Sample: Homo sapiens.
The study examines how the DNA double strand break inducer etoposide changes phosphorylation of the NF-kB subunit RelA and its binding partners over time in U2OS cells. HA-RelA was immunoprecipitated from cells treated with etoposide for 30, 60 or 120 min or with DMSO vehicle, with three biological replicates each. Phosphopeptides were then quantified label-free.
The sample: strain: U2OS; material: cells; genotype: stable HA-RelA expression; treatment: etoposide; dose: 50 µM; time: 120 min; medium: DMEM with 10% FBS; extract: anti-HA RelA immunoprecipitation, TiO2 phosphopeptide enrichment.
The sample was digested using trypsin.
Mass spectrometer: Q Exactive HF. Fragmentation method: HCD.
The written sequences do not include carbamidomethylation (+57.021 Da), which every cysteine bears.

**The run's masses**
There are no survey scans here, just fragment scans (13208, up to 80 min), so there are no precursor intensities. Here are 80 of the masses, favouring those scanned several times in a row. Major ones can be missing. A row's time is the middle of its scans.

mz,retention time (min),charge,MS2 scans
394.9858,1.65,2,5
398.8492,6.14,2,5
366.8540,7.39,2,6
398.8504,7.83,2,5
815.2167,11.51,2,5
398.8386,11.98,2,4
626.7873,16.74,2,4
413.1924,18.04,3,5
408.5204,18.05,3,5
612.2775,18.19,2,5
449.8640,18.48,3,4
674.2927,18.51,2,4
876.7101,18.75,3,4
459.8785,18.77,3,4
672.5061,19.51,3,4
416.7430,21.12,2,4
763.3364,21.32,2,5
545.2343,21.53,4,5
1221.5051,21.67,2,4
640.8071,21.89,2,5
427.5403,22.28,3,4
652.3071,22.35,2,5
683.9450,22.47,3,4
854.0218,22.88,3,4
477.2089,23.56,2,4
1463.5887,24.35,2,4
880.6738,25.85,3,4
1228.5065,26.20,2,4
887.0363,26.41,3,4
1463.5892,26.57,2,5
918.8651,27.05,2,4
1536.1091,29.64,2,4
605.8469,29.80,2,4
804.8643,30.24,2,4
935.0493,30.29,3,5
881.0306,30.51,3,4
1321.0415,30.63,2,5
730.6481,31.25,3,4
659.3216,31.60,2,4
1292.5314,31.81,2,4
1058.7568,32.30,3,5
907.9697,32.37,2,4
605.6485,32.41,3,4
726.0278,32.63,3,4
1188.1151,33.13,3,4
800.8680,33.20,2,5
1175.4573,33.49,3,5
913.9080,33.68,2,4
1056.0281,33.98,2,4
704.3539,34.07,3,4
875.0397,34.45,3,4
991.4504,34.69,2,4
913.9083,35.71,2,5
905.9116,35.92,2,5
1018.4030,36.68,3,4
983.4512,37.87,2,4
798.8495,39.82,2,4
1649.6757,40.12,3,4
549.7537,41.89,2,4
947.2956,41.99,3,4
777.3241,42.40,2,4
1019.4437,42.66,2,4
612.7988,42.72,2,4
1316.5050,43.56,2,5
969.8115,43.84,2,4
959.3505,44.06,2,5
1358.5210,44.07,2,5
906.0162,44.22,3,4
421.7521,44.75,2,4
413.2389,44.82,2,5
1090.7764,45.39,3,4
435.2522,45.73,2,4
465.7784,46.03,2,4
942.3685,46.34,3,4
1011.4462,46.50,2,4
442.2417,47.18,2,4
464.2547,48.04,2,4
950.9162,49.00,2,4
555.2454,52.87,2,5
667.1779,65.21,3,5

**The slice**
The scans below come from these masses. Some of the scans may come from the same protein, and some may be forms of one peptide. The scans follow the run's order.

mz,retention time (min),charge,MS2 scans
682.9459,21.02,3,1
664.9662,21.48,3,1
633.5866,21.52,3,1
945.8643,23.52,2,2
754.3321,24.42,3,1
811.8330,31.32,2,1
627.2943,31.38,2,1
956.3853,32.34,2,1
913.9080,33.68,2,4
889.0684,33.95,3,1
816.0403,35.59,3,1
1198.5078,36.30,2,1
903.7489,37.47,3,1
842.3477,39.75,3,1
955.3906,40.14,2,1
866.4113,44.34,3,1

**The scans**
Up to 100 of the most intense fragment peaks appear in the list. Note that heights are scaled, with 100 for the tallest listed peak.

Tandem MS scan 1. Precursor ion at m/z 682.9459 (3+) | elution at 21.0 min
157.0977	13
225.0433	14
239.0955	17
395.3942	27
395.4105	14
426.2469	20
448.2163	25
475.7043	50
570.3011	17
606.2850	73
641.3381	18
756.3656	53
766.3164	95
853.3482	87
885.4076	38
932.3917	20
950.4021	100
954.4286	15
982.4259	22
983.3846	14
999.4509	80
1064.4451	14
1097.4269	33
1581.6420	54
Potential peptides: {"RSLS(ph)GSADENPSCGTGSER": "40%", "RS(ph)LSGSADENPSCGTGSER": "40%", "RSLSGS(ph)ADENPSCGTGSER": "20%"}
Positional isomers that this scan does not fully resolve.
Fragment annotation for the first candidate: 448.22 (y4), 606.29 (y6 +GT), 766.32 (y7 +C), 853.35 (y8 +S), 950.40 (y9 +P), 475.70 (y9^2), 1064.45 (y10 +N), 983.38 (b9), 1097.43 (b10 +N), 932.39 (y9-H2O), 426.25 (b4-H3PO4), 570.30 (b6-H3PO4), 641.34 (b7-H3PO4), 756.37 (b8-H3PO4), 885.41 (b9-H3PO4), 999.45 (b10-H3PO4)

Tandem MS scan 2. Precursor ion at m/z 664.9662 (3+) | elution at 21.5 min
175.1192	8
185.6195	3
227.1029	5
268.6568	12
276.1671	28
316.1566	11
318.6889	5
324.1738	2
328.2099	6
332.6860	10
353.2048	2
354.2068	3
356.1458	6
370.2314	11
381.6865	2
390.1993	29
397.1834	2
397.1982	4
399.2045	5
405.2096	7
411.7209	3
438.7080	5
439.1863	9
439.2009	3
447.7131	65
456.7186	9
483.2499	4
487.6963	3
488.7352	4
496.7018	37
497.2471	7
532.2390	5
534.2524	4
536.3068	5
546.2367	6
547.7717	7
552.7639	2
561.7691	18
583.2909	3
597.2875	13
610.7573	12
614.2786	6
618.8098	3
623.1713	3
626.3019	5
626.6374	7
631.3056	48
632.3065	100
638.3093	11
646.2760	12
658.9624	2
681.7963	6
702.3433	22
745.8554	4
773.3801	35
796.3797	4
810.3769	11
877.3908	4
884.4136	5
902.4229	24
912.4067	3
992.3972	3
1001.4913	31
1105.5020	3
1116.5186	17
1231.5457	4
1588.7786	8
Potential peptides: {"GRRPS(ph)QDDVEAAPEETR": "99%"}
Fragment annotation: 175.12 (y1 +R), 276.17 (y2 +T), 405.21 (y3 +E), 534.25 (y4 +E), 631.31 (y5 +P), 316.16 (y5^2), 702.34 (y6 +A), 773.38 (y7 +A), 902.42 (y8 +E), 1001.49 (y9 +V), 1116.52 (y10 +D), 1231.55 (y11 +D), 370.23 (b3 +GRR), 185.62 (b3^2), 439.19 (b7^2), 992.40 (b8 +D), 496.70 (b8^2), 546.24 (b9^2 +V), 610.76 (b10^2 +E), 646.28 (b11^2 +A), 681.80 (b12^2 +A), 614.28 (y5-NH3), 884.41 (y8-H2O), 353.20 (b3-NH3), 536.31 (b5-H3PO4), 268.66 (b5-H3PO4^2), 332.69 (b6-H3PO4^2), 390.20 (b7-H3PO4^2), 447.71 (b8-H3PO4^2), 487.70 (b8-H2O^2), 497.25 (b9-H3PO4^2), 561.77 (b10-H3PO4^2), 597.29 (b11-H3PO4^2), 745.86 (b14-H3PO4^2), 810.38 (b15-H3PO4^2), 632.31 (parent-H3PO4^3), 658.96 (parent-H2O^3), 227.10 (internal PE), 356.15 (internal PEE), 623.17 (internal PS(ph)QDD)

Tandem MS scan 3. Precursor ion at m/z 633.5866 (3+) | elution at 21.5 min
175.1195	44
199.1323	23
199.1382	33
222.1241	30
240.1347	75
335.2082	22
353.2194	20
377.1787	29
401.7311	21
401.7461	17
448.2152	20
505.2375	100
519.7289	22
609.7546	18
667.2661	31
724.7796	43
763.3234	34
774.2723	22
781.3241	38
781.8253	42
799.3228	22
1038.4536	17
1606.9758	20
Potential peptides: {"(pyro)-QKIDDRDS(ph)DEEGASDR": "99%"}
Fragment annotation: 175.12 (y1 +R), 377.18 (y3 +SD), 448.22 (y4 +A), 505.24 (y5 +G), 763.32 (y7 +EE), 240.13 (b2 +(pyro)-QK), 353.22 (b3 +I), 609.75 (y11-H3PO4^2), 667.27 (y12-H3PO4^2), 724.78 (y13-H3PO4^2), 781.32 (y14-H3PO4^2), 222.12 (b2-H2O), 335.21 (b3-H2O), 1038.45 (b9-H3PO4), 519.73 (b9-H3PO4^2), 781.83 (y14-H3PO4^2 isotope)

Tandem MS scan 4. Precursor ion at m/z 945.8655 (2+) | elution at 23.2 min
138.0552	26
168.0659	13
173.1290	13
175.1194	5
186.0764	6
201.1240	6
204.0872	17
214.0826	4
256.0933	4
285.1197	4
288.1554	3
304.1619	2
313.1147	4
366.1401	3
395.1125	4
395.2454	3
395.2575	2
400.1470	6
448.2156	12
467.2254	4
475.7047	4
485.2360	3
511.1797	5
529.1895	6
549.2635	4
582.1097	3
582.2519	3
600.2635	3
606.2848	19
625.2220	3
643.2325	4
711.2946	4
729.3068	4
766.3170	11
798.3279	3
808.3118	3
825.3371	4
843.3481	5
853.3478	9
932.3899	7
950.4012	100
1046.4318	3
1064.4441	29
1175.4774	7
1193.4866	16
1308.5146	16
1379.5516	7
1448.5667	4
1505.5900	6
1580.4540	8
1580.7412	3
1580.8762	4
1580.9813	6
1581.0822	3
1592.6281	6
Potential peptides: {"SLSGS(ph)ADENPSCGTGSER": "98%"}
Fragment annotation: 175.12 (y1 +R), 304.16 (y2 +E), 448.22 (y4 +GS), 549.26 (y5 +T), 606.28 (y6 +G), 766.32 (y7 +C), 853.35 (y8 +S), 950.40 (y9 +P), 475.70 (y9^2), 1064.44 (y10 +N), 1193.49 (y11 +E), 1308.51 (y12 +D), 1379.55 (y13 +A), 201.12 (b2 +SL), 288.16 (b3 +S), 932.39 (y9-H2O), 1046.43 (y10-H2O), 1175.48 (y11-H2O), 1448.57 (y14-H3PO4), 1505.59 (y15-H3PO4), 1592.63 (y16-H3PO4), 485.24 (b6-H3PO4), 600.26 (b7-H3PO4), 729.31 (b8-H3PO4), 843.35 (b9-H3PO4), 173.13 (a2)

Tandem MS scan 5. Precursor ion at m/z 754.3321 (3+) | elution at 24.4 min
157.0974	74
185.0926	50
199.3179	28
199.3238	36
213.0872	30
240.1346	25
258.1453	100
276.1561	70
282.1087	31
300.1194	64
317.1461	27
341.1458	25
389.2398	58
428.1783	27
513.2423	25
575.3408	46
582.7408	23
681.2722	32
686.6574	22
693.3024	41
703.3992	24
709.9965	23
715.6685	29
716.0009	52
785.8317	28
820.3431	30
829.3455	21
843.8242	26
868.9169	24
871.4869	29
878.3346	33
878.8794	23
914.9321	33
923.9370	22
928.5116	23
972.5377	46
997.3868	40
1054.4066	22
Potential peptides: {"SPDQSEHTDGHTS(ph)VQSVIEK": "95%"}
Fragment annotation: 276.16 (y2 +EK), 389.24 (y3 +I), 575.34 (y5 +SV), 703.40 (y6 +Q), 185.09 (b2 +SP), 300.12 (b3 +D), 428.18 (b4 +Q), 997.39 (b9), 1054.41 (b10 +G), 843.82 (b15^2), 258.15 (y2-H2O), 871.49 (y8-H3PO4), 972.54 (y9-H3PO4), 282.11 (b3-H2O), 681.27 (b13-H3PO4^2), 878.33 (b16-H2O^2), 157.10 (a2), 213.09 (internal PD), 341.15 (internal PDQ)

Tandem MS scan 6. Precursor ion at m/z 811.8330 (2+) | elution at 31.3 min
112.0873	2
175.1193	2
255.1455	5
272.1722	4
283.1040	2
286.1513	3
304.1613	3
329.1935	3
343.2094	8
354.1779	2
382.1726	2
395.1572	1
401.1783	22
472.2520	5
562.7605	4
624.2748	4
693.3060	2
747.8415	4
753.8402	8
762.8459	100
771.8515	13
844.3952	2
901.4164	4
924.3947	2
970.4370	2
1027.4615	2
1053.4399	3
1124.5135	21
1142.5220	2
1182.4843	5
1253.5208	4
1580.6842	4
Potential peptides: {"(ac)-SRDPGS(ph)GGWEEAPR": "99%"}
Fragment annotation: 175.12 (y1 +R), 272.17 (y2 +P), 343.21 (y3 +A), 472.25 (y4 +E), 844.40 (y7 +GWE), 901.42 (y8 +G), 286.15 (b2 +(ac)-SR), 401.18 (b3 +D), 255.15 (y2-NH3), 970.44 (y9-H3PO4), 1027.46 (y10-H3PO4), 1124.51 (y11-H3PO4), 562.76 (y11-H3PO4^2), 624.27 (b6-H3PO4), 924.39 (b9-H3PO4), 1053.44 (b10-H3PO4), 1182.48 (b11-H3PO4), 1253.52 (b12-H3PO4), 762.85 (parent-H3PO4^2), 112.09 (R-NH3 immonium)

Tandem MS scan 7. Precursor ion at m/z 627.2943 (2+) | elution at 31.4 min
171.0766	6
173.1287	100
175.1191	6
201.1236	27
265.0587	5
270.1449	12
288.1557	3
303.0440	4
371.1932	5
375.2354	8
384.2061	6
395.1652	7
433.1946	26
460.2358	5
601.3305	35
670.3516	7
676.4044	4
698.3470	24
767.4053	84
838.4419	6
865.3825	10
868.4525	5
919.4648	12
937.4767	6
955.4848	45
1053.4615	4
Potential peptides: {"SISTPS(ph)PESLR": "99%"}
Fragment annotation: 175.12 (y1 +R), 375.24 (y3 +SL), 601.33 (y5 +PE), 865.38 (y7 +PS(ph)), 433.19 (y7^2), 1053.46 (y9 +ST), 201.12 (b2 +SI), 288.16 (b3 +S), 670.35 (y6-H3PO4), 767.41 (y7-H3PO4), 384.21 (y7-H3PO4^2), 868.45 (y8-H3PO4), 955.48 (y9-H3PO4), 270.14 (b3-H2O), 371.19 (b4-H2O), 173.13 (a2), 265.06 (internal PS(ph))

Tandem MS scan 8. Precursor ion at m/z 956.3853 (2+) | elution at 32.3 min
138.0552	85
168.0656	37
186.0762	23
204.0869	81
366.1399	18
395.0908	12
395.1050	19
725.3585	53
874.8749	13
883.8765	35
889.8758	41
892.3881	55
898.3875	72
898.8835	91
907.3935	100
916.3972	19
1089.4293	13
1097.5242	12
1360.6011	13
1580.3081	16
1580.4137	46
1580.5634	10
Potential peptides: unknown

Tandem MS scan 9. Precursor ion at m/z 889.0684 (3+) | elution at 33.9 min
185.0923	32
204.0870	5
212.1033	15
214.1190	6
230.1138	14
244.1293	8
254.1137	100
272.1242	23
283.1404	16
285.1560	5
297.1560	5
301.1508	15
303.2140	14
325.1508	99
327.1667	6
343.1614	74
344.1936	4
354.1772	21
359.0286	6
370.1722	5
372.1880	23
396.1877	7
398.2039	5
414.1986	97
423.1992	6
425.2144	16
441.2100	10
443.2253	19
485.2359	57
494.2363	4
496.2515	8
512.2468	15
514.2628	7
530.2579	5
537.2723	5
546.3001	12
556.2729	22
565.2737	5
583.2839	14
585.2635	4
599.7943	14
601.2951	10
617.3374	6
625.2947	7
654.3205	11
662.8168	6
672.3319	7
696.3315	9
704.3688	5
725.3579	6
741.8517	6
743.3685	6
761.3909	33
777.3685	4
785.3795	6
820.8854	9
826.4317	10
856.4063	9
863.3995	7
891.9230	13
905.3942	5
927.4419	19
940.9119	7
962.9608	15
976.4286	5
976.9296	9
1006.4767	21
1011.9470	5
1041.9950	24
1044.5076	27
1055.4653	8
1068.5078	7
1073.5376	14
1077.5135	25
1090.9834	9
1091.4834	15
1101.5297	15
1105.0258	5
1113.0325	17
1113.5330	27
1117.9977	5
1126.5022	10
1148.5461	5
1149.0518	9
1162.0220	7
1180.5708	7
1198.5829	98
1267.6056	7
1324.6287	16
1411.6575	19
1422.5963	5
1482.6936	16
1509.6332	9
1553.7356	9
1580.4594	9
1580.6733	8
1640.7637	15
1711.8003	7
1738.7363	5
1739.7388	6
Potential peptides: {"(ac)-AASAAAASAAAASAASGS(ph)PGPGEGSAGGEKR": "99%"}
Fragment annotation: 303.21 (y2 +KR), 546.30 (y5 +GGE), 617.34 (y6 +A), 704.37 (y7 +S), 761.39 (y8 +G), 1044.51 (y11 +PGE), 1101.53 (y12 +G), 1198.58 (y13 +P), 599.79 (y13^2), 1422.60 (y15 +GS(ph)), 1509.63 (y16 +S), 1580.67 (y17 +A), 1738.74 (y19 +SA), 905.39 (y20^2 +A), 940.91 (y21^2 +A), 976.43 (y22^2 +A), 1011.95 (y23^2 +A), 1055.47 (y24^2 +S), 1090.98 (y25^2 +A), 1126.50 (y26^2 +A), 1162.02 (y27^2 +A), 185.09 (b2 +(ac)-AA), 272.12 (b3 +S), 343.16 (b4 +A), 414.20 (b5 +A), 485.24 (b6 +A), 556.27 (b7 +A), 785.38 (b10 +SAA), 1180.57 (y13-H2O), 1267.61 (y14-H3PO4), 1324.63 (y15-H3PO4), 662.82 (y15-H3PO4^2), 1411.66 (y16-H3PO4), 1482.69 (y17-H3PO4), 741.85 (y17-H3PO4^2), 1553.74 (y18-H3PO4), 777.37 (y18-H3PO4^2), 1640.76 (y19-H3PO4), 820.89 (y19-H3PO4^2), 1711.80 (y20-H3PO4), 891.92 (y21-H3PO4^2), 962.96 (y23-H3PO4^2), 1006.48 (y24-H3PO4^2), 1042.00 (y25-H3PO4^2), 1077.51 (y26-H3PO4^2), 1118.00 (y26-NH3^2), 1113.03 (y27-H3PO4^2), 1148.55 (y28-H3PO4^2), 254.11 (b3-H2O), 325.15 (b4-H2O), 396.19 (b5-H2O), 625.29 (b8-H2O), 696.33 (b9-H2O), 244.13 (a3), 212.10 (internal GPG), 214.12 (internal AAA), 230.11 (internal ASA), 285.16 (internal AAAA), 301.15 (internal ASAA), 372.19 (internal GGEK), 976.93 (y22^2 isotope), 1091.48 (y25^2 isotope), 1113.53 (y27-H3PO4^2 isotope), 1149.05 (y28-H3PO4^2 isotope), 1739.74 (y19 isotope)

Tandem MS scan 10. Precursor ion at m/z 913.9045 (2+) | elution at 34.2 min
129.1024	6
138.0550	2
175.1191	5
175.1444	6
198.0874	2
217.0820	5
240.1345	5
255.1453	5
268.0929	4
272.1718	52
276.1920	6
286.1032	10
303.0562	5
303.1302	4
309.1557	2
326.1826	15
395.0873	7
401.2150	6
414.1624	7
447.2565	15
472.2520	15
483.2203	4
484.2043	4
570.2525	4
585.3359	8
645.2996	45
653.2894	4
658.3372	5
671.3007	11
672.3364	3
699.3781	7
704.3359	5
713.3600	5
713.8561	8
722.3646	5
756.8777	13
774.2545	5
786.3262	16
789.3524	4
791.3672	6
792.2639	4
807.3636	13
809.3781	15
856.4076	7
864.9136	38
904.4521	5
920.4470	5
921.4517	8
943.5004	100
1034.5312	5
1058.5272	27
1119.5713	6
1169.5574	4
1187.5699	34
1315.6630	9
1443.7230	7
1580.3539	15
Potential peptides: {"SES(ph)QKEDPFNIAEPR": "99%"}
Fragment annotation: 175.12 (y1 +R), 272.17 (y2 +P), 401.22 (y3 +E), 472.25 (y4 +A), 585.34 (y5 +I), 699.38 (y6 +N), 943.50 (y8 +PF), 1058.53 (y9 +D), 1187.57 (y10 +E), 1315.66 (y11 +K), 658.34 (y11^2), 1443.72 (y12 +Q), 722.36 (y12^2), 217.08 (b2 +SE), 255.15 (y2-NH3), 1169.56 (y10-H2O), 713.36 (y12-H2O^2), 713.86 (y12-NH3^2), 756.88 (y13-H3PO4^2), 286.10 (b3-H3PO4), 414.16 (b4-H3PO4), 671.30 (b6-H3PO4), 786.33 (b7-H3PO4), 864.91 (parent-H3PO4^2), 672.34 (internal PFNIAE)

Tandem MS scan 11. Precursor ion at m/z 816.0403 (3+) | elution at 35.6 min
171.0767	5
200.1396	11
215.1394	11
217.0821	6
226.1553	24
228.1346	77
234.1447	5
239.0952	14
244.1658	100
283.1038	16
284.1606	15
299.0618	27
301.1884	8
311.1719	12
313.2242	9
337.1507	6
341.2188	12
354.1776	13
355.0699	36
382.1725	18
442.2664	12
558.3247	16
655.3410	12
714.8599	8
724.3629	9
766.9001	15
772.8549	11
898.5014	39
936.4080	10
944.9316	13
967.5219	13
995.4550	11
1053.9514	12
Potential peptides: {"GGLLTSEEDSGFSTS(ph)PKDNSLPK": "80%", "GGLLTSEEDSGFS(ph)TSPKDNSLPK": "5%"}
Positional isomers that this scan does not fully resolve.
Fragment annotation for the first candidate: 244.17 (y2 +PK), 558.32 (y5 +NSL), 898.50 (y8 +PKD), 772.85 (y14^2), 228.13 (b3 +GGL), 341.22 (b4 +L), 442.27 (b5 +T), 226.16 (y2-H2O), 655.34 (y6-H2O), 967.52 (y9-H3PO4), 200.14 (a3), 313.22 (a4), 215.14 (internal LT), 217.08 (internal SE)

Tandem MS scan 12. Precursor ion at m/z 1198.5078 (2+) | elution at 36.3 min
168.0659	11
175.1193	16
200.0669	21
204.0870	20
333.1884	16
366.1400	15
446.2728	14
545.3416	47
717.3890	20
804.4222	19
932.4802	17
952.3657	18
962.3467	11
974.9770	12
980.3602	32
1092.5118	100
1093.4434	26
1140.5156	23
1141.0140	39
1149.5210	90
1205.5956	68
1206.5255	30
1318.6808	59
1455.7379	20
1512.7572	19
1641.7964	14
Potential peptides: {"S(ph)VEDDEEGHLICQSGDVLSAR": "99%"}
Fragment annotation: 175.12 (y1 +R), 333.19 (y3 +SA), 446.27 (y4 +L), 545.34 (y5 +V), 717.39 (y7 +GD), 804.42 (y8 +S), 932.48 (y9 +Q), 1092.51 (y10 +C), 1205.60 (y11 +I), 1318.68 (y12 +L), 1455.74 (y13 +H), 1512.76 (y14 +G), 1641.80 (y15 +E), 980.36 (b9-H3PO4), 1093.44 (b10-H3PO4), 1206.53 (b11-H3PO4), 1149.52 (parent-H3PO4^2)

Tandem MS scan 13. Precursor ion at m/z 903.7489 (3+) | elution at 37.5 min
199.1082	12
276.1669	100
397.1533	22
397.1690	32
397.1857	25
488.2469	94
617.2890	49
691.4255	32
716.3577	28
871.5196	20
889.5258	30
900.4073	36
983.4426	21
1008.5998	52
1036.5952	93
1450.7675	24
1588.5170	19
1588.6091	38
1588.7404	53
Potential peptides: {"LGPGRPLPTFPTSECTS(ph)DVEPDTR": "85%"}
Fragment annotation: 276.17 (y2 +TR), 488.25 (y4 +PD), 617.29 (y5 +E), 716.36 (y6 +V), 691.43 (b7), 889.53 (b9 +PT), 1036.60 (b10 +F), 1450.77 (b14), 900.41 (y8-H3PO4), 871.52 (b9-H2O), 1008.60 (a10), 199.11 (internal PT)

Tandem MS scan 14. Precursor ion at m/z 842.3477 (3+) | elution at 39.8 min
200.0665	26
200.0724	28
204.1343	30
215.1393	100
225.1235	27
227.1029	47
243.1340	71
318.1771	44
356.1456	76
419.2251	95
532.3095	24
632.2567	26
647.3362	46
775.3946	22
Potential peptides: {"ELYPEEFETDSS(ph)DQQDITNGK": "40%", "ELYPEEFETDS(ph)SDQQDITNGK": "40%", "ELYPEEFET(ph)DSSDQQDITNGK": "10%"}
Positional isomers that this scan does not fully resolve.
Fragment annotation for the first candidate: 204.13 (y2 +GK), 318.18 (y3 +N), 419.23 (y4 +T), 532.31 (y5 +I), 647.34 (y6 +D), 775.39 (y7 +Q), 243.13 (b2 +EL), 225.12 (b2-H2O), 215.14 (a2), 227.10 (internal PE), 356.15 (internal PEE), 632.26 (internal PEEFE)

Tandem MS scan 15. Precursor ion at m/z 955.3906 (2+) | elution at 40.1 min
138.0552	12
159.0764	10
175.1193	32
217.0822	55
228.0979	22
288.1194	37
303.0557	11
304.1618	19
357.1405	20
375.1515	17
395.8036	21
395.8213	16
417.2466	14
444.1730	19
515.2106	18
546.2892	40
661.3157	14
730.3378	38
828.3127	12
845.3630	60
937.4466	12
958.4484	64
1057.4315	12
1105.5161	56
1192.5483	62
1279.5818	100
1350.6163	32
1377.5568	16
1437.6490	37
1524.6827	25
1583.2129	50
Potential peptides: {"TDASSASSFLDS(ph)DELER": "99%"}
Fragment annotation: 175.12 (y1 +R), 304.16 (y2 +E), 417.25 (y3 +L), 546.29 (y4 +E), 661.32 (y5 +D), 828.31 (y6 +S(ph)), 1377.56 (y11), 217.08 (b2 +TD), 288.12 (b3 +A), 375.15 (b4 +S), 730.34 (y6-H3PO4), 845.36 (y7-H3PO4), 958.45 (y8-H3PO4), 1105.52 (y9-H3PO4), 1192.55 (y10-H3PO4), 1279.58 (y11-H3PO4), 1350.62 (y12-H3PO4), 1437.65 (y13-H3PO4), 1524.68 (y14-H3PO4), 357.14 (b4-H2O), 444.17 (b5-H2O), 515.21 (b6-H2O), 159.08 (internal AS)

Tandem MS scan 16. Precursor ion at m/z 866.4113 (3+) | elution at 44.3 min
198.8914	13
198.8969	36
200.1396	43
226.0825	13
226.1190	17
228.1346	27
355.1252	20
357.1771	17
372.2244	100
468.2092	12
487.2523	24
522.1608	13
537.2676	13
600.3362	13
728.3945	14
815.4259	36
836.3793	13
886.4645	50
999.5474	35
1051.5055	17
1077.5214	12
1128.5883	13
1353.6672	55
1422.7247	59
Potential peptides: {"NLESSTGFQIPS(ph)QELASQIDPQK": "99%"}
Fragment annotation: 372.22 (y3 +PQK), 487.25 (y4 +D), 600.34 (y5 +I), 728.39 (y6 +Q), 815.43 (y7 +S), 886.46 (y8 +A), 999.55 (y9 +L), 1128.59 (y10 +E), 228.13 (b2 +NL), 357.18 (b3 +E), 836.38 (b8), 1077.52 (b10 +QI), 1422.72 (y13-H3PO4), 200.14 (a2), 226.12 (internal PQ), 522.16 (internal PS(ph)QE)

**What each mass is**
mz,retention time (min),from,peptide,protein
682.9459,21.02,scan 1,RSLS(ph)GSADENPSCGTGSER (site uncertain),EZHIP
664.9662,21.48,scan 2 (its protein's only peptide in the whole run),GRRPS(ph)QDDVEAAPEETR,RECQL4 (rests on one peptide)
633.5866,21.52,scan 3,(pyro)-QKIDDRDS(ph)DEEGASDR,DDX54
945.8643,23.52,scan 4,SLSGS(ph)ADENPSCGTGSER,EZHIP
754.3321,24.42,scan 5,SPDQSEHTDGHTS(ph)VQSVIEK,TNIP2
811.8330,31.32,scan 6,(ac)-SRDPGS(ph)GGWEEAPR,TNIP2
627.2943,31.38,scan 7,SISTPS(ph)PESLR,EZHIP
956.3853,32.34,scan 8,unknown,-
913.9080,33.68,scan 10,SES(ph)QKEDPFNIAEPR,ZNF281
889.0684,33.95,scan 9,(ac)-AASAAAASAAAASAASGS(ph)PGPGEGSAGGEKR,TRIM28
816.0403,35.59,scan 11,GGLLTSEEDSGFSTS(ph)PKDNSLPK (site uncertain),ZNF148
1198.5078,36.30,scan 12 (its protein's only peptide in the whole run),S(ph)VEDDEEGHLICQSGDVLSAR,CLK1 (rests on one peptide)
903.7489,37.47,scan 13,LGPGRPLPTFPTSECTS(ph)DVEPDTR,DDX54
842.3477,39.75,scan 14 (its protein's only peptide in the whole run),ELYPEEFETDSS(ph)DQQDITNGK (site uncertain),NKAPD1 (rests on one peptide)
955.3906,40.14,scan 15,TDASSASSFLDS(ph)DELER,RBM39
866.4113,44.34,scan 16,NLESSTGFQIPS(ph)QELASQIDPQK,ZNF281

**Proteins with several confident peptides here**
- Scans 1, 4 and 7: 3 peptides of EZH inhibitory protein (EZHIP, Q86X51). These scans cover residues 360-378 and 460-470 of its 503 residues.
- Scans 3 and 13: 2 peptides of ATP-dependent RNA helicase DDX54 (DDX54, Q8TDD1). These scans cover residues 59-82 and 775-790 of its 881 residues.
- Scans 5 and 6: 2 peptides of TNFAIP3-interacting protein 2 (TNIP2, Q8NFZ5). These scans cover residues 2-15 and 186-205 of its 429 residues.
- Scans 10 and 16: 2 peptides of Zinc finger protein 281 (ZNF281, Q9Y2X9). These scans cover residues 618-632 and 796-818 of its 895 residues.